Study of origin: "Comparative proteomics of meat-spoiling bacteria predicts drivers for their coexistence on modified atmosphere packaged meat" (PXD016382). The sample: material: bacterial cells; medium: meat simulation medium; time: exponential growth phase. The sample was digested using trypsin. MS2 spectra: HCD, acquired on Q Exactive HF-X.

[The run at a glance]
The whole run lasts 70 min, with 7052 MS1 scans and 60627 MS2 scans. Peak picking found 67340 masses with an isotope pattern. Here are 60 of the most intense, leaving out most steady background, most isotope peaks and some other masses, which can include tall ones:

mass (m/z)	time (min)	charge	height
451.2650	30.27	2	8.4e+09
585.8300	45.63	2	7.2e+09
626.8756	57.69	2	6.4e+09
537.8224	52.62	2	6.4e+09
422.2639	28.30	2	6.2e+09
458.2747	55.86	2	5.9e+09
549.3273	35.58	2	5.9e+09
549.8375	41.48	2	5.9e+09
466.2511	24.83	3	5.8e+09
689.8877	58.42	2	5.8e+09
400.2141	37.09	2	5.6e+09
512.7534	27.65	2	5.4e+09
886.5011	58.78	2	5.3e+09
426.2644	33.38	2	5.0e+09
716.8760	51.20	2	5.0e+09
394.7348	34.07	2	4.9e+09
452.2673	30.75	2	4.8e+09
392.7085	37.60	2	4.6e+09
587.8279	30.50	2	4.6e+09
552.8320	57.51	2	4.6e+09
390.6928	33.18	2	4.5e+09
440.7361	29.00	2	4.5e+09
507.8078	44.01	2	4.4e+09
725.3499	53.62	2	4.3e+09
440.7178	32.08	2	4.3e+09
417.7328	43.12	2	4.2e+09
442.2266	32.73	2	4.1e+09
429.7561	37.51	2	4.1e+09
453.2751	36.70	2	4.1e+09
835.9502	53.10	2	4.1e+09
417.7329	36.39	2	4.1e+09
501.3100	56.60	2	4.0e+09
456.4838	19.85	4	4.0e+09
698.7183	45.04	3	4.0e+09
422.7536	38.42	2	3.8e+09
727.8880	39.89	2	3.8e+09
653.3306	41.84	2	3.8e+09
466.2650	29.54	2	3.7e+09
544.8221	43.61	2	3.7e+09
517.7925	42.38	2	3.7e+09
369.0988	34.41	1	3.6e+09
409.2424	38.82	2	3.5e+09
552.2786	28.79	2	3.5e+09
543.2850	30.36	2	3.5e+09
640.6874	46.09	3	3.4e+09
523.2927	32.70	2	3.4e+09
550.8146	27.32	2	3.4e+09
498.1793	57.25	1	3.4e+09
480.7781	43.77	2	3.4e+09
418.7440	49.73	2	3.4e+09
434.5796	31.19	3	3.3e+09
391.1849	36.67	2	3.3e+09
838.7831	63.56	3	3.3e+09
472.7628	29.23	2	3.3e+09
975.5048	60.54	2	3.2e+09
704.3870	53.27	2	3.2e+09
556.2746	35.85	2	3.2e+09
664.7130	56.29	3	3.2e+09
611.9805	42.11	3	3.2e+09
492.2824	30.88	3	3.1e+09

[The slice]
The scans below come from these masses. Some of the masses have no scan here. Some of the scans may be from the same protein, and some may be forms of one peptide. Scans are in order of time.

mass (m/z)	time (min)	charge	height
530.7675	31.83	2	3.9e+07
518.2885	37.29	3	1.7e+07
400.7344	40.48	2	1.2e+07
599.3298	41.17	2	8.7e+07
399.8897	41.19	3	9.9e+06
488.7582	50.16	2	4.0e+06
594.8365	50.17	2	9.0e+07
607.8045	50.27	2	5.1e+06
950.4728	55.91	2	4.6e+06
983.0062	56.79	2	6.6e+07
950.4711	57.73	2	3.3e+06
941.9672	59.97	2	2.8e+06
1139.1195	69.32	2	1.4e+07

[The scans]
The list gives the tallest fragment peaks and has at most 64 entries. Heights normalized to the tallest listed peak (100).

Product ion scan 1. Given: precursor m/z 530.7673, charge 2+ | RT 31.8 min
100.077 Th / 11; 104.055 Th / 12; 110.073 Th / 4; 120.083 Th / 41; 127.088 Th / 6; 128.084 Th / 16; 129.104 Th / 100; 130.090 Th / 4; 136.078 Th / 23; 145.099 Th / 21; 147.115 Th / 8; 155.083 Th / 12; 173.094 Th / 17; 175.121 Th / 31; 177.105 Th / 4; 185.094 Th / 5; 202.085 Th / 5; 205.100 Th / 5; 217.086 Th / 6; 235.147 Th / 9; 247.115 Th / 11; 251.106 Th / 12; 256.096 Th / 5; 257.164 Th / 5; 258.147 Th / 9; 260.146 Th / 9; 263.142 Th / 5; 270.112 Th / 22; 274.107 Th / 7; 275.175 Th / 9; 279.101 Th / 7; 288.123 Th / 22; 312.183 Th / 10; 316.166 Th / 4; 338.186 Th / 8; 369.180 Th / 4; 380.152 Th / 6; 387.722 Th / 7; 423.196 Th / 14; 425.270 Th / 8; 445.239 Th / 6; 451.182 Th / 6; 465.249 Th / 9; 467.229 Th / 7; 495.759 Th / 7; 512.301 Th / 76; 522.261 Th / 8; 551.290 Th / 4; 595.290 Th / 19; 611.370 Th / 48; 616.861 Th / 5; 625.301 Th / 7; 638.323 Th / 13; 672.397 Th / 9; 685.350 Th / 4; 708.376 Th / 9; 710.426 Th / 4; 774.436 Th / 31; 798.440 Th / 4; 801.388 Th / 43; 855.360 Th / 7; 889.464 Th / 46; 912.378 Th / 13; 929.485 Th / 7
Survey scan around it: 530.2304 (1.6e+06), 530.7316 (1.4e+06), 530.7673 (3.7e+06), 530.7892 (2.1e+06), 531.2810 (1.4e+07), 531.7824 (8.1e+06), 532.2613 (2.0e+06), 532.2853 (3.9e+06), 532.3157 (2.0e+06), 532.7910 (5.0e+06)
What it could be:
  MKYSFEQK (prob. 0.99)
Interpreted peaks:
100.077 Th / 11 [unassigned]; 104.055 Th / 12 [imm M]; 110.073 Th / 4 [unassigned]; 120.083 Th / 41 [imm F]; 127.088 Th / 6 [unassigned]; 128.084 Th / 16 [unassigned]; 129.104 Th / 100 [y1-H2O]; 130.090 Th / 4 [y1-NH3]; 136.078 Th / 23 [imm Y]; 145.099 Th / 21 [unassigned]; 147.115 Th / 8 [y1]; 155.083 Th / 12 [unassigned]; 173.094 Th / 17 [unassigned]; 175.121 Th / 31 [unassigned]; 177.105 Th / 4 [unassigned]; 185.094 Th / 5 [unassigned]; 202.085 Th / 5 [unassigned]; 205.100 Th / 5 [unassigned]; 217.086 Th / 6 [unassigned]; 235.147 Th / 9 [unassigned]; 247.115 Th / 11 [b4-NH3++]; 251.106 Th / 12 [unassigned]; 256.096 Th / 5 [unassigned]; 257.164 Th / 5 [y2-H2O]; 258.147 Th / 9 [y2-NH3]; 260.146 Th / 9 [b2]; 263.142 Th / 5 [unassigned]; 270.112 Th / 22 [unassigned]; 274.107 Th / 7 [unassigned]; 275.175 Th / 9 [y2]; 279.101 Th / 7 [unassigned]; 288.123 Th / 22 [unassigned]; 312.183 Th / 10 [unassigned]; 316.166 Th / 4 [unassigned]; 338.186 Th / 8 [unassigned]; 369.180 Th / 4 [unassigned]; 380.152 Th / 6 [unassigned]; 387.722 Th / 7 [unassigned]; 423.196 Th / 14 [unassigned]; 425.270 Th / 8 [unassigned]; 445.239 Th / 6 [unassigned]; 451.182 Th / 6 [unassigned]; 465.249 Th / 9 [y7++]; 467.229 Th / 7 [unassigned]; 495.759 Th / 7 [unassigned]; 512.301 Th / 76 [unassigned]; 522.261 Th / 8 [unassigned]; 551.290 Th / 4 [y4]; 595.290 Th / 19 [unassigned]; 611.370 Th / 48 [unassigned]; 616.861 Th / 5 [unassigned]; 625.301 Th / 7 [unassigned]; 638.323 Th / 13 [y5]; 672.397 Th / 9 [unassigned]; 685.350 Th / 4 [unassigned]; 708.376 Th / 9 [unassigned]; 710.426 Th / 4 [unassigned]; 774.436 Th / 31 [unassigned]; 798.440 Th / 4 [unassigned]; 801.388 Th / 43 [y6]; 855.360 Th / 7 [unassigned]; 889.464 Th / 46 [unassigned]; 912.378 Th / 13 [unassigned]; 929.485 Th / 7 [y7]
Probable second peptide in the scan: ATDYVSIHR (2+), giving b2 173.094, y1 175.121, b3 288.123, y2 312.183, y3 425.270, y4 512.301, y5 611.370, y6 774.436, y7 889.464

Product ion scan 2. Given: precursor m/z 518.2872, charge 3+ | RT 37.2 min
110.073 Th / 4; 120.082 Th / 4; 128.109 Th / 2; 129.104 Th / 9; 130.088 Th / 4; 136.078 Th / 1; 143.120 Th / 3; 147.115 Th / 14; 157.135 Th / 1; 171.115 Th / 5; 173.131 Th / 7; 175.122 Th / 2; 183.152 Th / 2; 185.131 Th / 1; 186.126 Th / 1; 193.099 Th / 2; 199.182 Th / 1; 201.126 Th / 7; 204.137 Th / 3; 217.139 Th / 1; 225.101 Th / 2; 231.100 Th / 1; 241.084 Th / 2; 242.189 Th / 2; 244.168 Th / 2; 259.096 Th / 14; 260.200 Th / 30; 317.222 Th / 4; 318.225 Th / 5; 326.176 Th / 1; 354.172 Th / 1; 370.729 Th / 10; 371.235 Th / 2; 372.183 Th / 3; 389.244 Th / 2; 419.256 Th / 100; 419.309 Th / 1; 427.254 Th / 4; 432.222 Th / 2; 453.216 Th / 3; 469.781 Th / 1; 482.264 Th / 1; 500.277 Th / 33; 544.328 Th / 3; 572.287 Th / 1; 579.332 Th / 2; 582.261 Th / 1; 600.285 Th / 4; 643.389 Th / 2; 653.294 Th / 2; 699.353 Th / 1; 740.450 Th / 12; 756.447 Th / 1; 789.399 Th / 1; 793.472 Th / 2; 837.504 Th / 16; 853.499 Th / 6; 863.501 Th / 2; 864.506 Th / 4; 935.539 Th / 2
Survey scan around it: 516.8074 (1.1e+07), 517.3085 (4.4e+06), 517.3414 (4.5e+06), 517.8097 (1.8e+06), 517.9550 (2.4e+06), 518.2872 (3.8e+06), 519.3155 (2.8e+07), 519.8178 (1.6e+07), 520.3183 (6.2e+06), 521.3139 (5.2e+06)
What it could be:
  HSVEFVPLNREPK at M+1 (prob. 0.90)
Interpreted peaks:
110.073 Th / 4 [imm H]; 120.082 Th / 4 [imm F]; 128.109 Th / 2 [unassigned]; 129.104 Th / 9 [y1-H2O]; 130.088 Th / 4 [y1-NH3]; 136.078 Th / 1 [unassigned]; 143.120 Th / 3 [unassigned]; 147.115 Th / 14 [y1]; 157.135 Th / 1 [unassigned]; 171.115 Th / 5 [unassigned]; 173.131 Th / 7 [unassigned]; 175.122 Th / 2 [unassigned]; 183.152 Th / 2 [unassigned]; 185.131 Th / 1 [unassigned]; 186.126 Th / 1 [unassigned]; 193.099 Th / 2 [unassigned]; 199.182 Th / 1 [unassigned]; 201.126 Th / 7 [unassigned]; 204.137 Th / 3 [unassigned]; 217.139 Th / 1 [unassigned]; 225.101 Th / 2 [b2]; 231.100 Th / 1 [unassigned]; 241.084 Th / 2 [unassigned]; 242.189 Th / 2 [unassigned]; 244.168 Th / 2 [y2]; 259.096 Th / 14 [unassigned]; 260.200 Th / 30 [unassigned]; 317.222 Th / 4 [unassigned]; 318.225 Th / 5 [unassigned]; 326.176 Th / 1 [unassigned]; 354.172 Th / 1 [unassigned]; 370.729 Th / 10 [unassigned]; 371.235 Th / 2 [unassigned]; 372.183 Th / 3 [unassigned]; 389.244 Th / 2 [unassigned]; 419.256 Th / 100 [unassigned]; 419.309 Th / 1 [unassigned]; 427.254 Th / 4 [y7++]; 432.222 Th / 2 [unassigned]; 453.216 Th / 3 [b4]; 469.781 Th / 1 [unassigned]; 482.264 Th / 1 [unassigned]; 500.277 Th / 33 [unassigned]; 544.328 Th / 3 [unassigned]; 572.287 Th / 1 [a5]; 579.332 Th / 2 [unassigned]; 582.261 Th / 1 [unassigned]; 600.285 Th / 4 [b5]; 643.389 Th / 2 [unassigned]; 653.294 Th / 2 [unassigned]; 699.353 Th / 1 [b6]; 740.450 Th / 12 [unassigned]; 756.447 Th / 1 [y6]; 789.399 Th / 1 [unassigned]; 793.472 Th / 2 [unassigned]; 837.504 Th / 16 [unassigned]; 853.499 Th / 6 [y7]; 863.501 Th / 2 [unassigned]; 864.506 Th / 4 [unassigned]; 935.539 Th / 2 [y8-NH3]

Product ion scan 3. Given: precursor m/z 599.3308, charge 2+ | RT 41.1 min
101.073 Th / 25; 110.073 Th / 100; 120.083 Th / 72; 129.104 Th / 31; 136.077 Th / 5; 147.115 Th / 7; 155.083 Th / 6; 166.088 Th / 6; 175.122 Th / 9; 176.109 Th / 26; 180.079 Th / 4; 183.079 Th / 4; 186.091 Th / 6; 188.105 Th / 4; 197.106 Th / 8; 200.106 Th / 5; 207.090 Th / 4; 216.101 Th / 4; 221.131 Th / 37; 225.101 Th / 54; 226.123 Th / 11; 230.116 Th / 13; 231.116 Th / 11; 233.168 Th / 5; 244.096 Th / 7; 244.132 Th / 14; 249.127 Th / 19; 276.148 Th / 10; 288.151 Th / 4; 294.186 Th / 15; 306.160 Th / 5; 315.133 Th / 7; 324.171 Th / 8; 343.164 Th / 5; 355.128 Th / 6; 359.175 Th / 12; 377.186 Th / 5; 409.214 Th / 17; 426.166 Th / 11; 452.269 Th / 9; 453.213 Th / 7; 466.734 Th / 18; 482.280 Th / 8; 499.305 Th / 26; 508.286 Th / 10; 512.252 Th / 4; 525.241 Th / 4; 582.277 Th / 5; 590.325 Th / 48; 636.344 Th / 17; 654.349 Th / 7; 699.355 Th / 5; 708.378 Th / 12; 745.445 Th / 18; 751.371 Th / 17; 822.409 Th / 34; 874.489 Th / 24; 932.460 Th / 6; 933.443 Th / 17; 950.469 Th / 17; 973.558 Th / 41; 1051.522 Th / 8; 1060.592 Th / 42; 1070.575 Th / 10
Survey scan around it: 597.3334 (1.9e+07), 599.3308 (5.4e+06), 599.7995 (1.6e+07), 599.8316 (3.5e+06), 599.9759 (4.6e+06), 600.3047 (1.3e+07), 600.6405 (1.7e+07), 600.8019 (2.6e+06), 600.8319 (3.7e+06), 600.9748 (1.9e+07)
What it could be:
  HSVEFVPLNR (prob. 0.99)
Interpreted peaks:
101.073 Th / 25 [unassigned]; 110.073 Th / 100 [imm H]; 120.083 Th / 72 [imm F]; 129.104 Th / 31 [unassigned]; 136.077 Th / 5 [unassigned]; 147.115 Th / 7 [unassigned]; 155.083 Th / 6 [unassigned]; 166.088 Th / 6 [unassigned]; 175.122 Th / 9 [y1]; 176.109 Th / 26 [unassigned]; 180.079 Th / 4 [unassigned]; 183.079 Th / 4 [unassigned]; 186.091 Th / 6 [unassigned]; 188.105 Th / 4 [unassigned]; 197.106 Th / 8 [a2]; 200.106 Th / 5 [unassigned]; 207.090 Th / 4 [b2-H2O]; 216.101 Th / 4 [unassigned]; 221.131 Th / 37 [unassigned]; 225.101 Th / 54 [b2]; 226.123 Th / 11 [unassigned]; 230.116 Th / 13 [unassigned]; 231.116 Th / 11 [unassigned]; 233.168 Th / 5 [unassigned]; 244.096 Th / 7 [unassigned]; 244.132 Th / 14 [unassigned]; 249.127 Th / 19 [unassigned]; 276.148 Th / 10 [unassigned]; 288.151 Th / 4 [unassigned]; 294.186 Th / 15 [unassigned]; 306.160 Th / 5 [b3-H2O]; 315.133 Th / 7 [unassigned]; 324.171 Th / 8 [b3]; 343.164 Th / 5 [unassigned]; 355.128 Th / 6 [unassigned]; 359.175 Th / 12 [unassigned]; 377.186 Th / 5 [unassigned]; 409.214 Th / 17 [unassigned]; 426.166 Th / 11 [unassigned]; 452.269 Th / 9 [unassigned]; 453.213 Th / 7 [b4]; 466.734 Th / 18 [unassigned]; 482.280 Th / 8 [y4-NH3]; 499.305 Th / 26 [y4]; 508.286 Th / 10 [unassigned]; 512.252 Th / 4 [unassigned]; 525.241 Th / 4 [unassigned]; 582.277 Th / 5 [b5-H2O]; 590.325 Th / 48 [precursor-H2O++]; 636.344 Th / 17 [unassigned]; 654.349 Th / 7 [unassigned]; 699.355 Th / 5 [b6]; 708.378 Th / 12 [unassigned]; 745.445 Th / 18 [y6]; 751.371 Th / 17 [unassigned]; 822.409 Th / 34 [unassigned]; 874.489 Th / 24 [y7]; 932.460 Th / 6 [unassigned]; 933.443 Th / 17 [unassigned]; 950.469 Th / 17 [unassigned]; 973.558 Th / 41 [y8]; 1051.522 Th / 8 [unassigned]; 1060.592 Th / 42 [y9]; 1070.575 Th / 10 [unassigned]

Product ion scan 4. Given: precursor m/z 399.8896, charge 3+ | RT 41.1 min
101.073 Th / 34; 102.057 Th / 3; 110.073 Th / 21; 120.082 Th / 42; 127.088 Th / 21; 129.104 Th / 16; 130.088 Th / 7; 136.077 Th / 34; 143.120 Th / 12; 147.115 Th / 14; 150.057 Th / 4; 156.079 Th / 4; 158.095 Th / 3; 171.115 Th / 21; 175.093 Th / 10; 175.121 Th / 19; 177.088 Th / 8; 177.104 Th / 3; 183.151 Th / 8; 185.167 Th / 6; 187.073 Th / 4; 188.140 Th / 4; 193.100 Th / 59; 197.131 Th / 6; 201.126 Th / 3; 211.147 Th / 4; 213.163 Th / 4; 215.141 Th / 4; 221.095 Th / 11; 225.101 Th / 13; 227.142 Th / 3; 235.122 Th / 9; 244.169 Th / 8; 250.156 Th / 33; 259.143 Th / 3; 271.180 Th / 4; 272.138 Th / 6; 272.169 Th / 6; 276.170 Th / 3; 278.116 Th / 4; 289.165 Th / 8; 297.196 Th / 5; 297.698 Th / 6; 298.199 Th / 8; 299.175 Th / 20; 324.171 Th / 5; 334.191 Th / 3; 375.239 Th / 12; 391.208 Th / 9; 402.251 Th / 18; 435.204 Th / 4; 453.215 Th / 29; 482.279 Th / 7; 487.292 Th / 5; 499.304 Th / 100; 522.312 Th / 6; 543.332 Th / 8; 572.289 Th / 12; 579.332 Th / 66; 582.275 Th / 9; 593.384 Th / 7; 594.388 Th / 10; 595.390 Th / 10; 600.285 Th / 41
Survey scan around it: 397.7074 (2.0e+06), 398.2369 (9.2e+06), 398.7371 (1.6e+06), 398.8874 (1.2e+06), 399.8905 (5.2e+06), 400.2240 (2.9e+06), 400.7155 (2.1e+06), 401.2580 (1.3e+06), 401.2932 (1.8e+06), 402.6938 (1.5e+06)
Same neutral mass as scan 3, at another charge and at about the same time. The peaks in common include that scan's b2, b3, b4, y1 and y4.
What it could be:
  HSVEFVPLNR (prob. 0.99)
Interpreted peaks:
101.073 Th / 34 [unassigned]; 102.057 Th / 3 [imm E]; 110.073 Th / 21 [imm H]; 120.082 Th / 42 [imm F]; 127.088 Th / 21 [unassigned]; 129.104 Th / 16 [unassigned]; 130.088 Th / 7 [unassigned]; 136.077 Th / 34 [unassigned]; 143.120 Th / 12 [unassigned]; 147.115 Th / 14 [unassigned]; 150.057 Th / 4 [unassigned]; 156.079 Th / 4 [unassigned]; 158.095 Th / 3 [y1-NH3]; 171.115 Th / 21 [unassigned]; 175.093 Th / 10 [unassigned]; 175.121 Th / 19 [y1]; 177.088 Th / 8 [unassigned]; 177.104 Th / 3 [unassigned]; 183.151 Th / 8 [int PL-CO]; 185.167 Th / 6 [unassigned]; 187.073 Th / 4 [unassigned]; 188.140 Th / 4 [unassigned]; 193.100 Th / 59 [unassigned]; 197.131 Th / 6 [int VP]; 201.126 Th / 3 [unassigned]; 211.147 Th / 4 [int PL]; 213.163 Th / 4 [unassigned]; 215.141 Th / 4 [unassigned]; 221.095 Th / 11 [unassigned]; 225.101 Th / 13 [b2]; 227.142 Th / 3 [unassigned]; 235.122 Th / 9 [unassigned]; 244.169 Th / 8 [unassigned]; 250.156 Th / 33 [y4++]; 259.143 Th / 3 [unassigned]; 271.180 Th / 4 [unassigned]; 272.138 Th / 6 [y2-NH3]; 272.169 Th / 6 [unassigned]; 276.170 Th / 3 [unassigned]; 278.116 Th / 4 [unassigned]; 289.165 Th / 8 [y2]; 297.196 Th / 5 [unassigned]; 297.698 Th / 6 [unassigned]; 298.199 Th / 8 [unassigned]; 299.175 Th / 20 [unassigned]; 324.171 Th / 5 [b3]; 334.191 Th / 3 [unassigned]; 375.239 Th / 12 [unassigned]; 391.208 Th / 9 [unassigned]; 402.251 Th / 18 [y3]; 435.204 Th / 4 [b4-H2O]; 453.215 Th / 29 [b4]; 482.279 Th / 7 [y4-NH3]; 487.292 Th / 5 [unassigned]; 499.304 Th / 100 [y4]; 522.312 Th / 6 [unassigned]; 543.332 Th / 8 [unassigned]; 572.289 Th / 12 [a5]; 579.332 Th / 66 [unassigned]; 582.275 Th / 9 [b5-H2O]; 593.384 Th / 7 [unassigned]; 594.388 Th / 10 [unassigned]; 595.390 Th / 10 [unassigned]; 600.285 Th / 41 [b5]
Probable second peptide in the scan: GYGFVTR (2+), giving b2 221.095, y2 276.170, b3 278.116, y3 375.239, y4 522.312, y5 579.332

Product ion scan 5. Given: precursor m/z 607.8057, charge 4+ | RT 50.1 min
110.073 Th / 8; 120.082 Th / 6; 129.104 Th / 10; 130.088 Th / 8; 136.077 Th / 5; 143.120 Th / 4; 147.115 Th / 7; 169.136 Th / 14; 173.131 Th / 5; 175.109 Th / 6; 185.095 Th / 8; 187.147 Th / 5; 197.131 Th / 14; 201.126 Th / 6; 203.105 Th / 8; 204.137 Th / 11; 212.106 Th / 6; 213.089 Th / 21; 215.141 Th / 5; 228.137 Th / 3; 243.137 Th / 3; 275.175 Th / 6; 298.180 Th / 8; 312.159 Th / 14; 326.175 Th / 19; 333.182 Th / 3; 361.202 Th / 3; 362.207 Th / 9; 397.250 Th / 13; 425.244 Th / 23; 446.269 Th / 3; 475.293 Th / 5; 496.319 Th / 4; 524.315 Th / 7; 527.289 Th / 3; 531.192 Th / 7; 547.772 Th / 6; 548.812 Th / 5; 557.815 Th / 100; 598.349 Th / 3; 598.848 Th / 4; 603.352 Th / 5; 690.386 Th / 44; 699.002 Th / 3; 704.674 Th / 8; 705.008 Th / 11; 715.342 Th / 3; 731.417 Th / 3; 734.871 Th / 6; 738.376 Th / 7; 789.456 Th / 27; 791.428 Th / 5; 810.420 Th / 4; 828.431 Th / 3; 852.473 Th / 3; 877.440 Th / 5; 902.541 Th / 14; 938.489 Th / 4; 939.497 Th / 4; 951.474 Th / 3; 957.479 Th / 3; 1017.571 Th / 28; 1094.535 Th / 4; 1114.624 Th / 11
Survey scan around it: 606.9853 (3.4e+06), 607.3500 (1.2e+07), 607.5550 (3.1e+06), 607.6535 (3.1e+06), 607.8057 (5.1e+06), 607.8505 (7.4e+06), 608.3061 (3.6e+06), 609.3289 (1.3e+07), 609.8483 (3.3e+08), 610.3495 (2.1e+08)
What it could be:
  TTIPN(deam)MGEINFIHELSETNHK at M+2 (prob. 0.60)
  TTIPNMGEINFIHELSETNHK at M+3 (prob. 0.25)
  TTIPNMGEIN(deam)FIHELSETNHK at M+2 (prob. 0.05)
Interpreted peaks, assuming the first:
110.073 Th / 8 [imm H]; 120.082 Th / 6 [imm F]; 129.104 Th / 10 [y1-H2O]; 130.088 Th / 8 [y1-NH3]; 136.077 Th / 5 [unassigned]; 143.120 Th / 4 [unassigned]; 147.115 Th / 7 [y1]; 169.136 Th / 14 [unassigned]; 173.131 Th / 5 [unassigned]; 175.109 Th / 6 [a2]; 185.095 Th / 8 [b2-H2O]; 187.147 Th / 5 [unassigned]; 197.131 Th / 14 [unassigned]; 201.126 Th / 6 [unassigned]; 203.105 Th / 8 [b2]; 204.137 Th / 11 [unassigned]; 212.106 Th / 6 [unassigned]; 213.089 Th / 21 [unassigned]; 215.141 Th / 5 [unassigned]; 228.137 Th / 3 [unassigned]; 243.137 Th / 3 [unassigned]; 275.175 Th / 6 [unassigned]; 298.180 Th / 8 [b3-H2O]; 312.159 Th / 14 [unassigned]; 326.175 Th / 19 [unassigned]; 333.182 Th / 3 [unassigned]; 361.202 Th / 3 [unassigned]; 362.207 Th / 9 [unassigned]; 397.250 Th / 13 [unassigned]; 425.244 Th / 23 [unassigned]; 446.269 Th / 3 [unassigned]; 475.293 Th / 5 [unassigned]; 496.319 Th / 4 [unassigned]; 524.315 Th / 7 [unassigned]; 527.289 Th / 3 [unassigned]; 531.192 Th / 7 [unassigned]; 547.772 Th / 6 [y9++]; 548.812 Th / 5 [unassigned]; 557.815 Th / 100 [unassigned]; 598.349 Th / 3 [unassigned]; 598.848 Th / 4 [unassigned]; 603.352 Th / 5 [unassigned]; 690.386 Th / 44 [unassigned]; 699.002 Th / 3 [unassigned]; 704.674 Th / 8 [unassigned]; 705.008 Th / 11 [unassigned]; 715.342 Th / 3 [y6]; 731.417 Th / 3 [unassigned]; 734.871 Th / 6 [y12++]; 738.376 Th / 7 [unassigned]; 789.456 Th / 27 [unassigned]; 791.428 Th / 5 [unassigned]; 810.420 Th / 4 [y7-H2O]; 828.431 Th / 3 [y7]; 852.473 Th / 3 [unassigned]; 877.440 Th / 5 [unassigned]; 902.541 Th / 14 [unassigned]; 938.489 Th / 4 [unassigned]; 939.497 Th / 4 [unassigned]; 951.474 Th / 3 [unassigned]; 957.479 Th / 3 [y8]; 1017.571 Th / 28 [unassigned]; 1094.535 Th / 4 [y9]; 1114.624 Th / 11 [unassigned]

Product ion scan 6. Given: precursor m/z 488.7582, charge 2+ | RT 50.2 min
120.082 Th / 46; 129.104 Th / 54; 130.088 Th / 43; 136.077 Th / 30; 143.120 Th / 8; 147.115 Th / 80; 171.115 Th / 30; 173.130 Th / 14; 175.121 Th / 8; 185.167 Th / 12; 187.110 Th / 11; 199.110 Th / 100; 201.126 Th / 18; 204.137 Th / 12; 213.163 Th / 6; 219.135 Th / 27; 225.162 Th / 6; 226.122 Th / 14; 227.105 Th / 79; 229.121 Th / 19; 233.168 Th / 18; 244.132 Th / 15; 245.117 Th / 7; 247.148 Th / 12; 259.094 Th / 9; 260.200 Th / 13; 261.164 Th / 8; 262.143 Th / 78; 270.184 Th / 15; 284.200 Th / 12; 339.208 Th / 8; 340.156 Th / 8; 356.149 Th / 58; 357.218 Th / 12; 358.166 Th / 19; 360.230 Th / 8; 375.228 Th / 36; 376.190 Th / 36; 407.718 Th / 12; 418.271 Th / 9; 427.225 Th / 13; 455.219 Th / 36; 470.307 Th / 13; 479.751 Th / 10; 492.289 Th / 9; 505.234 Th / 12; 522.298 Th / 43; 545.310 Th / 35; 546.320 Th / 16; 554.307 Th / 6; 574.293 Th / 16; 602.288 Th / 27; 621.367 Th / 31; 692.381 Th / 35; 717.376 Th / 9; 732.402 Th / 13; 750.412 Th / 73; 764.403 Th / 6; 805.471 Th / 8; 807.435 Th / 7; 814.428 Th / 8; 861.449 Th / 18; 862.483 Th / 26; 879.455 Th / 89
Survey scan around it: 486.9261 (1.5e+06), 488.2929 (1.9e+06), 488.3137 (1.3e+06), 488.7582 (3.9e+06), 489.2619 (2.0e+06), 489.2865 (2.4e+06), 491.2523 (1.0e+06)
What it could be:
  PEEVFIDK (prob. 0.99)
Interpreted peaks:
120.082 Th / 46 [imm F]; 129.104 Th / 54 [y1-H2O]; 130.088 Th / 43 [y1-NH3]; 136.077 Th / 30 [unassigned]; 143.120 Th / 8 [unassigned]; 147.115 Th / 80 [y1]; 171.115 Th / 30 [unassigned]; 173.130 Th / 14 [unassigned]; 175.121 Th / 8 [unassigned]; 185.167 Th / 12 [unassigned]; 187.110 Th / 11 [unassigned]; 199.110 Th / 100 [a2]; 201.126 Th / 18 [int EV-CO]; 204.137 Th / 12 [unassigned]; 213.163 Th / 6 [unassigned]; 219.135 Th / 27 [unassigned]; 225.162 Th / 6 [unassigned]; 226.122 Th / 14 [unassigned]; 227.105 Th / 79 [b2]; 229.121 Th / 19 [int EV]; 233.168 Th / 18 [int FI-CO]; 244.132 Th / 15 [y2-H2O]; 245.117 Th / 7 [y2-NH3]; 247.148 Th / 12 [int VF]; 259.094 Th / 9 [int EE]; 260.200 Th / 13 [unassigned]; 261.164 Th / 8 [int FI]; 262.143 Th / 78 [y2]; 270.184 Th / 15 [unassigned]; 284.200 Th / 12 [unassigned]; 339.208 Th / 8 [unassigned]; 340.156 Th / 8 [int EEV-H2O]; 356.149 Th / 58 [b3]; 357.218 Th / 12 [y3-H2O]; 358.166 Th / 19 [int EEV]; 360.230 Th / 8 [int VFI]; 375.228 Th / 36 [y3]; 376.190 Th / 36 [int EVF]; 407.718 Th / 12 [unassigned]; 418.271 Th / 9 [unassigned]; 427.225 Th / 13 [a4]; 455.219 Th / 36 [b4]; 470.307 Th / 13 [unassigned]; 479.751 Th / 10 [precursor-H2O++]; 492.289 Th / 9 [unassigned]; 505.234 Th / 12 [int EEVF]; 522.298 Th / 43 [y4]; 545.310 Th / 35 [unassigned]; 546.320 Th / 16 [unassigned]; 554.307 Th / 6 [unassigned]; 574.293 Th / 16 [a5]; 602.288 Th / 27 [b5]; 621.367 Th / 31 [y5]; 692.381 Th / 35 [unassigned]; 717.376 Th / 9 [unassigned]; 732.402 Th / 13 [y6-H2O]; 750.412 Th / 73 [y6]; 764.403 Th / 6 [unassigned]; 805.471 Th / 8 [unassigned]; 807.435 Th / 7 [unassigned]; 814.428 Th / 8 [unassigned]; 861.449 Th / 18 [y7-H2O]; 862.483 Th / 26 [unassigned]; 879.455 Th / 89 [y7]

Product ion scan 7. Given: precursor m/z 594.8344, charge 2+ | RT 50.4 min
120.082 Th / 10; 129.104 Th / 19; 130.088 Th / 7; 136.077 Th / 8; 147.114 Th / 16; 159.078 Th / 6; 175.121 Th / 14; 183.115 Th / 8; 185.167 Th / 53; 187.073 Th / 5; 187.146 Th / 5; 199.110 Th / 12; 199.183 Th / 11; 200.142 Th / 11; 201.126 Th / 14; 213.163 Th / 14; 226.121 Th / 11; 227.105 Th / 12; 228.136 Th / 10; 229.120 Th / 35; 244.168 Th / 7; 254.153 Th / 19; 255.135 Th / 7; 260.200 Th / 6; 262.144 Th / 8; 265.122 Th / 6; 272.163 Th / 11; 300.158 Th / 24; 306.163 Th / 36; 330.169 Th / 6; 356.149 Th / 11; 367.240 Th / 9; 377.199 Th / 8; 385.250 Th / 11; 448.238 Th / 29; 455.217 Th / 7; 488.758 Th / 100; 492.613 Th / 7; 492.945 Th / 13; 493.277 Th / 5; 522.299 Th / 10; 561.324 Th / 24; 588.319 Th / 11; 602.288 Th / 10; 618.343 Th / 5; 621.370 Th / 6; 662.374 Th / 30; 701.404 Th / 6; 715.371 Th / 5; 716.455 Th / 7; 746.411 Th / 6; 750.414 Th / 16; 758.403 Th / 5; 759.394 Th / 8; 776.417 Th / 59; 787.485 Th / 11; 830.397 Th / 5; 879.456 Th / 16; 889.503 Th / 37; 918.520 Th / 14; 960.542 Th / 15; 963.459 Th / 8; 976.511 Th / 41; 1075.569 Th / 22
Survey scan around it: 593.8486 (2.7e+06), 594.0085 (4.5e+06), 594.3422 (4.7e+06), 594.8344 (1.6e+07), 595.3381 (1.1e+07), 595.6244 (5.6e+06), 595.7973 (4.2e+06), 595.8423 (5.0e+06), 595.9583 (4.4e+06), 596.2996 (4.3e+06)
Relative to scan 6, this peptide measures about 212.15 Da heavier. The two peak together, so the shorter may have broken off the longer in the ion source. Recurring here: that scan's y1, y2, y4, y5, y6 and y7.
What it could be:
  VIPEEVFIDK (prob. 0.99)
Interpreted peaks:
120.082 Th / 10 [imm F]; 129.104 Th / 19 [y1-H2O]; 130.088 Th / 7 [y1-NH3]; 136.077 Th / 8 [unassigned]; 147.114 Th / 16 [y1]; 159.078 Th / 6 [unassigned]; 175.121 Th / 14 [unassigned]; 183.115 Th / 8 [unassigned]; 185.167 Th / 53 [a2]; 187.073 Th / 5 [unassigned]; 187.146 Th / 5 [unassigned]; 199.110 Th / 12 [unassigned]; 199.183 Th / 11 [unassigned]; 200.142 Th / 11 [unassigned]; 201.126 Th / 14 [unassigned]; 213.163 Th / 14 [b2]; 226.121 Th / 11 [unassigned]; 227.105 Th / 12 [unassigned]; 228.136 Th / 10 [unassigned]; 229.120 Th / 35 [unassigned]; 244.168 Th / 7 [unassigned]; 254.153 Th / 19 [unassigned]; 255.135 Th / 7 [unassigned]; 260.200 Th / 6 [unassigned]; 262.144 Th / 8 [y2]; 265.122 Th / 6 [unassigned]; 272.163 Th / 11 [unassigned]; 300.158 Th / 24 [unassigned]; 306.163 Th / 36 [unassigned]; 330.169 Th / 6 [unassigned]; 356.149 Th / 11 [int PEE]; 367.240 Th / 9 [unassigned]; 377.199 Th / 8 [unassigned]; 385.250 Th / 11 [unassigned]; 448.238 Th / 29 [unassigned]; 455.217 Th / 7 [int PEEV]; 488.758 Th / 100 [y8++]; 492.613 Th / 7 [unassigned]; 492.945 Th / 13 [unassigned]; 493.277 Th / 5 [unassigned]; 522.299 Th / 10 [y4]; 561.324 Th / 24 [unassigned]; 588.319 Th / 11 [unassigned]; 602.288 Th / 10 [int PEEVF]; 618.343 Th / 5 [unassigned]; 621.370 Th / 6 [y5]; 662.374 Th / 30 [unassigned]; 701.404 Th / 6 [unassigned]; 715.371 Th / 5 [int PEEVFI]; 716.455 Th / 7 [unassigned]; 746.411 Th / 6 [unassigned]; 750.414 Th / 16 [y6]; 758.403 Th / 5 [unassigned]; 759.394 Th / 8 [unassigned]; 776.417 Th / 59 [unassigned]; 787.485 Th / 11 [unassigned]; 830.397 Th / 5 [unassigned]; 879.456 Th / 16 [y7]; 889.503 Th / 37 [unassigned]; 918.520 Th / 14 [unassigned]; 960.542 Th / 15 [unassigned]; 963.459 Th / 8 [unassigned]; 976.511 Th / 41 [y8]; 1075.569 Th / 22 [unassigned]

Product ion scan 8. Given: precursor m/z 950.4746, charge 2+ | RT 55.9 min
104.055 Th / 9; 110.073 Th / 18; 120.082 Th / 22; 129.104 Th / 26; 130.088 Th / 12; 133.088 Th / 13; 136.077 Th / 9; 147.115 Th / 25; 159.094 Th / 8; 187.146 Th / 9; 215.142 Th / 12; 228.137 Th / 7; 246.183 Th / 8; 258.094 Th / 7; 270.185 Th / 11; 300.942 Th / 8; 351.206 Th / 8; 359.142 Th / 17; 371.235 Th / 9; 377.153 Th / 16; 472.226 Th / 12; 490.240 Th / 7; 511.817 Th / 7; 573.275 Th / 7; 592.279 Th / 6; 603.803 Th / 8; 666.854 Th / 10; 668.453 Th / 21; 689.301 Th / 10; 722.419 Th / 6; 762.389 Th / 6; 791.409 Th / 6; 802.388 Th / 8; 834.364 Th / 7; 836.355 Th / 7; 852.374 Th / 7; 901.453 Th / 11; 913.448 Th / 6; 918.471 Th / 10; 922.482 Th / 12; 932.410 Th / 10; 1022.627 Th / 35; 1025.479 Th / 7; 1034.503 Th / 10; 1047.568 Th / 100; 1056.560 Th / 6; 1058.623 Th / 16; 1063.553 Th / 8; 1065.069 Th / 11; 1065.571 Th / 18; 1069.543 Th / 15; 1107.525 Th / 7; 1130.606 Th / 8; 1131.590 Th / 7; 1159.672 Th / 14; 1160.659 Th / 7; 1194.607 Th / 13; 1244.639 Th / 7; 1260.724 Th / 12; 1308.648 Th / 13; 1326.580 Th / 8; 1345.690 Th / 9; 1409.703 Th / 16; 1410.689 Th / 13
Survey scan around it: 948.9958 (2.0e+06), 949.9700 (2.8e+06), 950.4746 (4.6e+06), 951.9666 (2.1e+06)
What it could be:
  GSMTLTNM(ox)PPMSFELVK at M+1 (prob. 0.99)
Interpreted peaks:
104.055 Th / 9 [imm M]; 110.073 Th / 18 [unassigned]; 120.082 Th / 22 [imm F]; 129.104 Th / 26 [y1-H2O]; 130.088 Th / 12 [y1-NH3]; 133.088 Th / 13 [unassigned]; 136.077 Th / 9 [unassigned]; 147.115 Th / 25 [y1]; 159.094 Th / 8 [unassigned]; 187.146 Th / 9 [unassigned]; 215.142 Th / 12 [unassigned]; 228.137 Th / 7 [unassigned]; 246.183 Th / 8 [y2]; 258.094 Th / 7 [b3-H2O]; 270.185 Th / 11 [unassigned]; 300.942 Th / 8 [unassigned]; 351.206 Th / 8 [unassigned]; 359.142 Th / 17 [b4-H2O]; 371.235 Th / 9 [unassigned]; 377.153 Th / 16 [b4]; 472.226 Th / 12 [b5-H2O]; 490.240 Th / 7 [b5]; 511.817 Th / 7 [unassigned]; 573.275 Th / 7 [b6-H2O]; 592.279 Th / 6 [unassigned]; 603.803 Th / 8 [unassigned]; 666.854 Th / 10 [unassigned]; 668.453 Th / 21 [unassigned]; 689.301 Th / 10 [int PPMSFE]; 722.419 Th / 6 [y6]; 762.389 Th / 6 [unassigned]; 791.409 Th / 6 [unassigned]; 802.388 Th / 8 [unassigned]; 834.364 Th / 7 [b8-H2O]; 836.355 Th / 7 [unassigned]; 852.374 Th / 7 [b8]; 901.453 Th / 11 [unassigned]; 913.448 Th / 6 [unassigned]; 918.471 Th / 10 [unassigned]; 922.482 Th / 12 [unassigned]; 932.410 Th / 10 [unassigned]; 1022.627 Th / 35 [unassigned]; 1025.479 Th / 7 [unassigned]; 1034.503 Th / 10 [unassigned]; 1047.568 Th / 100 [y9]; 1056.560 Th / 6 [unassigned]; 1058.623 Th / 16 [unassigned]; 1063.553 Th / 8 [unassigned]; 1065.069 Th / 11 [unassigned]; 1065.571 Th / 18 [unassigned]; 1069.543 Th / 15 [unassigned]; 1107.525 Th / 7 [unassigned]; 1130.606 Th / 8 [y10-CH4SO]; 1131.590 Th / 7 [unassigned]; 1159.672 Th / 14 [unassigned]; 1160.659 Th / 7 [unassigned]; 1194.607 Th / 13 [y10]; 1244.639 Th / 7 [unassigned]; 1260.724 Th / 12 [unassigned]; 1308.648 Th / 13 [y11]; 1326.580 Th / 8 [unassigned]; 1345.690 Th / 9 [unassigned]; 1409.703 Th / 16 [y12]; 1410.689 Th / 13 [unassigned]

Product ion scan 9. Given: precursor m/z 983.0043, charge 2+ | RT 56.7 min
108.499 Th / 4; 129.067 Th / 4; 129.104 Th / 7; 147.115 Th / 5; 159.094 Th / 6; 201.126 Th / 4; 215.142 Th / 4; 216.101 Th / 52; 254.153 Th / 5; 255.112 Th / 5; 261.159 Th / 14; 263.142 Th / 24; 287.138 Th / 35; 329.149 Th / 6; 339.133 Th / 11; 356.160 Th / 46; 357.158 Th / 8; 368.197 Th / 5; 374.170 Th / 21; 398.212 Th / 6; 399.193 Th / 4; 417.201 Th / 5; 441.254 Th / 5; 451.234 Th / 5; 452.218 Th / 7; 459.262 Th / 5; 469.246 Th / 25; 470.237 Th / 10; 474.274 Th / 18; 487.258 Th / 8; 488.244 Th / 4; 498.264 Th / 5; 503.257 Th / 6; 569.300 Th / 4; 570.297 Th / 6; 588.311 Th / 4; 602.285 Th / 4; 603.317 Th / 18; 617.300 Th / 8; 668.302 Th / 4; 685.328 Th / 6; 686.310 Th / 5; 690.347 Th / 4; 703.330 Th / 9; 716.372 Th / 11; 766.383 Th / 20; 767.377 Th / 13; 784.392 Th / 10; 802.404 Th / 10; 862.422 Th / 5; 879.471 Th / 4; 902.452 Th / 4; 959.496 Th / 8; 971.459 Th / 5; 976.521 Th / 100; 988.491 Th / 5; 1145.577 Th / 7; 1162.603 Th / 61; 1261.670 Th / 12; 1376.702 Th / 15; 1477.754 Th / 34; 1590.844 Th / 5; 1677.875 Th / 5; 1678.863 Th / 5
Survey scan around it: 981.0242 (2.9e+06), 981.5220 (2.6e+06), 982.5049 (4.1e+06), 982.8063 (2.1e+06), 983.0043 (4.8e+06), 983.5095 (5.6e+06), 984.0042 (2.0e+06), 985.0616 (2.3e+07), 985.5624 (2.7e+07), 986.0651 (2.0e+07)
What it could be:
  TNASITDVWPLYENVNK at M+1 (prob. 0.99)
Interpreted peaks:
108.499 Th / 4 [unassigned]; 129.067 Th / 4 [unassigned]; 129.104 Th / 7 [y1-H2O]; 147.115 Th / 5 [y1]; 159.094 Th / 6 [imm W]; 201.126 Th / 4 [int SI]; 215.142 Th / 4 [int IT]; 216.101 Th / 52 [b2]; 254.153 Th / 5 [unassigned]; 255.112 Th / 5 [unassigned]; 261.159 Th / 14 [y2]; 263.142 Th / 24 [unassigned]; 287.138 Th / 35 [b3]; 329.149 Th / 6 [unassigned]; 339.133 Th / 11 [unassigned]; 356.160 Th / 46 [b4-H2O]; 357.158 Th / 8 [unassigned]; 368.197 Th / 5 [unassigned]; 374.170 Th / 21 [b4]; 398.212 Th / 6 [unassigned]; 399.193 Th / 4 [unassigned]; 417.201 Th / 5 [int SITD]; 441.254 Th / 5 [unassigned]; 451.234 Th / 5 [unassigned]; 452.218 Th / 7 [unassigned]; 459.262 Th / 5 [a5]; 469.246 Th / 25 [b5-H2O]; 470.237 Th / 10 [unassigned]; 474.274 Th / 18 [y4]; 487.258 Th / 8 [b5]; 488.244 Th / 4 [unassigned]; 498.264 Th / 5 [unassigned]; 503.257 Th / 6 [int PLYE]; 569.300 Th / 4 [unassigned]; 570.297 Th / 6 [b6-H2O]; 588.311 Th / 4 [b6]; 602.285 Th / 4 [unassigned]; 603.317 Th / 18 [y5]; 617.300 Th / 8 [int PLYEN]; 668.302 Th / 4 [unassigned]; 685.328 Th / 6 [b7-H2O]; 686.310 Th / 5 [b7-NH3]; 690.347 Th / 4 [unassigned]; 703.330 Th / 9 [b7]; 716.372 Th / 11 [int PLYENV]; 766.383 Th / 20 [y6]; 767.377 Th / 13 [unassigned]; 784.392 Th / 10 [b8-H2O]; 802.404 Th / 10 [b8]; 862.422 Th / 5 [unassigned]; 879.471 Th / 4 [y7]; 902.452 Th / 4 [unassigned]; 959.496 Th / 8 [y8-NH3]; 971.459 Th / 5 [b9-NH3]; 976.521 Th / 100 [y8]; 988.491 Th / 5 [b9]; 1145.577 Th / 7 [y9-NH3]; 1162.603 Th / 61 [y9]; 1261.670 Th / 12 [y10]; 1376.702 Th / 15 [y11]; 1477.754 Th / 34 [y12]; 1590.844 Th / 5 [y13]; 1677.875 Th / 5 [y14]; 1678.863 Th / 5 [unassigned]

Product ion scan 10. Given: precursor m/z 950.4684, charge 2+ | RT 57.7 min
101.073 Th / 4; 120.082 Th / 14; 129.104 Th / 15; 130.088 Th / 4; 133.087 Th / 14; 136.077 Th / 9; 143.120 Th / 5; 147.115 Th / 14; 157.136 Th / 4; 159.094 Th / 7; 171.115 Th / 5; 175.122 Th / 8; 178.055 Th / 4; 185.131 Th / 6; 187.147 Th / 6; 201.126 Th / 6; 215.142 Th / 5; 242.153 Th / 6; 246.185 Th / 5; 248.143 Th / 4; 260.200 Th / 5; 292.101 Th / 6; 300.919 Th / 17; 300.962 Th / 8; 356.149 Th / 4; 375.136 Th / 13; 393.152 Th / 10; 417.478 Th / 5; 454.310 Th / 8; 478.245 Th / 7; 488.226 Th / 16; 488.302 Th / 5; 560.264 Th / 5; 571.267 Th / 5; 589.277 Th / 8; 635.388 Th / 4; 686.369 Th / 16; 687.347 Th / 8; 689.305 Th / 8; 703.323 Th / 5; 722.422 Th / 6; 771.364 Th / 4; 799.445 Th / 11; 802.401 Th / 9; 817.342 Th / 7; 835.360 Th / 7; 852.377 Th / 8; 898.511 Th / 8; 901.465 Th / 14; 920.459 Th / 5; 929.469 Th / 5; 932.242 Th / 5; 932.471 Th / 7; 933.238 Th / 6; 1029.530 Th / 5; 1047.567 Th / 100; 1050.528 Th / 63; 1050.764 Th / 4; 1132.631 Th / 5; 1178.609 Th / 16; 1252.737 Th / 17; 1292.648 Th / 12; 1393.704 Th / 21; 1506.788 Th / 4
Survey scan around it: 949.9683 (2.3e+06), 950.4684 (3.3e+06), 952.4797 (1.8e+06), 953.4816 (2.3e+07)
What it could be:
  GSM(ox)TLTNMPPMSFELVK at M+1 (prob. 0.99)
Interpreted peaks:
101.073 Th / 4 [unassigned]; 120.082 Th / 14 [imm F]; 129.104 Th / 15 [y1-H2O]; 130.088 Th / 4 [y1-NH3]; 133.087 Th / 14 [unassigned]; 136.077 Th / 9 [unassigned]; 143.120 Th / 5 [unassigned]; 147.115 Th / 14 [y1]; 157.136 Th / 4 [unassigned]; 159.094 Th / 7 [unassigned]; 171.115 Th / 5 [unassigned]; 175.122 Th / 8 [unassigned]; 178.055 Th / 4 [unassigned]; 185.131 Th / 6 [unassigned]; 187.147 Th / 6 [unassigned]; 201.126 Th / 6 [unassigned]; 215.142 Th / 5 [unassigned]; 242.153 Th / 6 [unassigned]; 246.185 Th / 5 [y2]; 248.143 Th / 4 [unassigned]; 260.200 Th / 5 [unassigned]; 292.101 Th / 6 [b3]; 300.919 Th / 17 [unassigned]; 300.962 Th / 8 [unassigned]; 356.149 Th / 4 [unassigned]; 375.136 Th / 13 [b4-H2O]; 393.152 Th / 10 [b4]; 417.478 Th / 5 [unassigned]; 454.310 Th / 8 [unassigned]; 478.245 Th / 7 [unassigned]; 488.226 Th / 16 [b5-H2O]; 488.302 Th / 5 [unassigned]; 560.264 Th / 5 [int PPMSF]; 571.267 Th / 5 [unassigned]; 589.277 Th / 8 [b6-H2O]; 635.388 Th / 4 [y5]; 686.369 Th / 16 [unassigned]; 687.347 Th / 8 [unassigned]; 689.305 Th / 8 [int PPMSFE]; 703.323 Th / 5 [b7-H2O]; 722.422 Th / 6 [y6]; 771.364 Th / 4 [unassigned]; 799.445 Th / 11 [unassigned]; 802.401 Th / 9 [unassigned]; 817.342 Th / 7 [unassigned]; 835.360 Th / 7 [unassigned]; 852.377 Th / 8 [b8]; 898.511 Th / 8 [unassigned]; 901.465 Th / 14 [unassigned]; 920.459 Th / 5 [unassigned]; 929.469 Th / 5 [unassigned]; 932.242 Th / 5 [unassigned]; 932.471 Th / 7 [unassigned]; 933.238 Th / 6 [unassigned]; 1029.530 Th / 5 [unassigned]; 1047.567 Th / 100 [y9]; 1050.528 Th / 63 [unassigned]; 1050.764 Th / 4 [unassigned]; 1132.631 Th / 5 [unassigned]; 1178.609 Th / 16 [y10]; 1252.737 Th / 17 [unassigned]; 1292.648 Th / 12 [y11]; 1393.704 Th / 21 [y12]; 1506.788 Th / 4 [y13]

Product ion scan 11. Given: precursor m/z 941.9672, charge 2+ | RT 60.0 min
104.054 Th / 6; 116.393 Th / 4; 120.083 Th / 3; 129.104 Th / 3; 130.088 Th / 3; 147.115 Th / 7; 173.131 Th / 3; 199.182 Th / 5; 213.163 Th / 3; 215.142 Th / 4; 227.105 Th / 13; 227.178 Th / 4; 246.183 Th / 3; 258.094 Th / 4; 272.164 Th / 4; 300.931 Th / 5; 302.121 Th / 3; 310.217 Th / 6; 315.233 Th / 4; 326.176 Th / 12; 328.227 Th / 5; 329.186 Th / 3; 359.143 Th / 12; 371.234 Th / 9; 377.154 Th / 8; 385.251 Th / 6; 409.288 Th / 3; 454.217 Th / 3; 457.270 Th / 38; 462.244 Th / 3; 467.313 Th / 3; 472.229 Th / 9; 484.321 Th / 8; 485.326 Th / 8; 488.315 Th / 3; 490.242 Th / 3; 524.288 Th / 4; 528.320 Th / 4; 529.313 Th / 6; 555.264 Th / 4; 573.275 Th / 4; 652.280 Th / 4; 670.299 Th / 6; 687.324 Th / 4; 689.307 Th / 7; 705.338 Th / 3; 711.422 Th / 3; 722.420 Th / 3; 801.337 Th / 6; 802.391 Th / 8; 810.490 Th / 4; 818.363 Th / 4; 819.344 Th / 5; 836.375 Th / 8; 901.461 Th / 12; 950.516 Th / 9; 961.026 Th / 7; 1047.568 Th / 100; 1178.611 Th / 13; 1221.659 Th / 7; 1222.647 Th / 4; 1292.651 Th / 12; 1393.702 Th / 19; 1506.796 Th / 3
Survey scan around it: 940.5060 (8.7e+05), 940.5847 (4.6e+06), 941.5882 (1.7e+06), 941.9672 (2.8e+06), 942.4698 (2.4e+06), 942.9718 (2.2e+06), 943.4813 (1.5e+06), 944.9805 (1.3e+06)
What it could be:
  GSMTLTNMPPMSFELVK (prob. 0.99)
Interpreted peaks:
104.054 Th / 6 [imm M]; 116.393 Th / 4 [unassigned]; 120.083 Th / 3 [imm F]; 129.104 Th / 3 [y1-H2O]; 130.088 Th / 3 [y1-NH3]; 147.115 Th / 7 [y1]; 173.131 Th / 3 [unassigned]; 199.182 Th / 5 [unassigned]; 213.163 Th / 3 [int LV]; 215.142 Th / 4 [int TL]; 227.105 Th / 13 [unassigned]; 227.178 Th / 4 [unassigned]; 246.183 Th / 3 [y2]; 258.094 Th / 4 [b3-H2O]; 272.164 Th / 4 [unassigned]; 300.931 Th / 5 [unassigned]; 302.121 Th / 3 [unassigned]; 310.217 Th / 6 [unassigned]; 315.233 Th / 4 [unassigned]; 326.176 Th / 12 [unassigned]; 328.227 Th / 5 [unassigned]; 329.186 Th / 3 [int LTN]; 359.143 Th / 12 [b4-H2O]; 371.234 Th / 9 [unassigned]; 377.154 Th / 8 [b4]; 385.251 Th / 6 [unassigned]; 409.288 Th / 3 [unassigned]; 454.217 Th / 3 [unassigned]; 457.270 Th / 38 [unassigned]; 462.244 Th / 3 [a5]; 467.313 Th / 3 [unassigned]; 472.229 Th / 9 [b5-H2O]; 484.321 Th / 8 [unassigned]; 485.326 Th / 8 [unassigned]; 488.315 Th / 3 [y4]; 490.242 Th / 3 [b5]; 524.288 Th / 4 [y9++]; 528.320 Th / 4 [unassigned]; 529.313 Th / 6 [unassigned]; 555.264 Th / 4 [unassigned]; 573.275 Th / 4 [b6-H2O]; 652.280 Th / 4 [unassigned]; 670.299 Th / 6 [unassigned]; 687.324 Th / 4 [b7-H2O]; 689.307 Th / 7 [int PPMSFE]; 705.338 Th / 3 [b7]; 711.422 Th / 3 [unassigned]; 722.420 Th / 3 [y6]; 801.337 Th / 6 [unassigned]; 802.391 Th / 8 [unassigned]; 810.490 Th / 4 [unassigned]; 818.363 Th / 4 [b8-H2O]; 819.344 Th / 5 [b8-NH3]; 836.375 Th / 8 [b8]; 901.461 Th / 12 [unassigned]; 950.516 Th / 9 [y8]; 961.026 Th / 7 [unassigned]; 1047.568 Th / 100 [y9]; 1178.611 Th / 13 [y10]; 1221.659 Th / 7 [unassigned]; 1222.647 Th / 4 [unassigned]; 1292.651 Th / 12 [y11]; 1393.702 Th / 19 [y12]; 1506.796 Th / 3 [y13]

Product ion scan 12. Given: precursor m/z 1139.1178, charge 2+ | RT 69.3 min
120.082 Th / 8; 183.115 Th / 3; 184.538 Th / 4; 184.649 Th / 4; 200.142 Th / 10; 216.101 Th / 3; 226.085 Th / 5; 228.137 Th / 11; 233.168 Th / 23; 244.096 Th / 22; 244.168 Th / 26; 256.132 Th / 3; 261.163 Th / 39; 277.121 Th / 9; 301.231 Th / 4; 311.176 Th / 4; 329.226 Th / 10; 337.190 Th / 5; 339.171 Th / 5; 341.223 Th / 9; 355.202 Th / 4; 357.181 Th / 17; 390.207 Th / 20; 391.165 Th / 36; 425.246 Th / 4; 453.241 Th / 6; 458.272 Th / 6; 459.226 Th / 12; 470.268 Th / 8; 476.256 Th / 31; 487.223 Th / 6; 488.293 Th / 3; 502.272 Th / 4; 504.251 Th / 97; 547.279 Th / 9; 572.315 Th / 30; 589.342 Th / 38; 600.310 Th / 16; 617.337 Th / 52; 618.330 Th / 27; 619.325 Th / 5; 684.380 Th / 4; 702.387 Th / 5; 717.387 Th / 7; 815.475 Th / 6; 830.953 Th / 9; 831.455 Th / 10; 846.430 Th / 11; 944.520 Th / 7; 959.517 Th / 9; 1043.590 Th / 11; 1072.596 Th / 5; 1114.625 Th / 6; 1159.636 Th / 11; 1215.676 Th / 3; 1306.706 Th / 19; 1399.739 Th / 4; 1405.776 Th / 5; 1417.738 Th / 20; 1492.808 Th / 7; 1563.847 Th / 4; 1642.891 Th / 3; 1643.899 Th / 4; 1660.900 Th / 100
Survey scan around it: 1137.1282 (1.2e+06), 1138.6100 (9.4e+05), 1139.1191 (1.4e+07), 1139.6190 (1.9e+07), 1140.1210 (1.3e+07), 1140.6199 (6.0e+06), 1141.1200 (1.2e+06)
What it could be: none found

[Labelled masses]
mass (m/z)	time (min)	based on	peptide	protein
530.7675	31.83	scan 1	MKYSFEQK	Polyketide cyclase (A0AB35G1A8)
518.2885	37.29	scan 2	HSVEFVPLNREPK at M+1	Polyketide cyclase (A0AB35G1A8)
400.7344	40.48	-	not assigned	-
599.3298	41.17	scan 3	HSVEFVPLNR	Polyketide cyclase (A0AB35G1A8)
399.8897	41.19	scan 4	HSVEFVPLNR	Polyketide cyclase (A0AB35G1A8)
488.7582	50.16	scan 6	PEEVFIDK	Polyketide cyclase (A0AB35G1A8)
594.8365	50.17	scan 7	VIPEEVFIDK	Polyketide cyclase (A0AB35G1A8)
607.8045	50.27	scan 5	TTIPN(deam)MGEINFIHELSETNHK at M+2 (uncertain)	Polyketide cyclase (A0AB35G1A8)
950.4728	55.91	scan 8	GSMTLTNM(ox)PPMSFELVK at M+1	Polyketide cyclase (A0AB35G1A8)
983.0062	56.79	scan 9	TNASITDVWPLYENVNK at M+1	Polyketide cyclase (A0AB35G1A8)
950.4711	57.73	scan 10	GSM(ox)TLTNMPPMSFELVK at M+1	Polyketide cyclase (A0AB35G1A8)
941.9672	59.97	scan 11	GSMTLTNMPPMSFELVK	Polyketide cyclase (A0AB35G1A8)
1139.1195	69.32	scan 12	not assigned	-

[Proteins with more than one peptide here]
- Scans 1, 2, 3, 4, 5, 6, 7, 8, 9, 10 and 11: 8 peptides of Polyketide cyclase (KII88_07955, A0AB35G1A8). These scans cover residues 1-25, 48-95 and 101-113 of its 144 residues.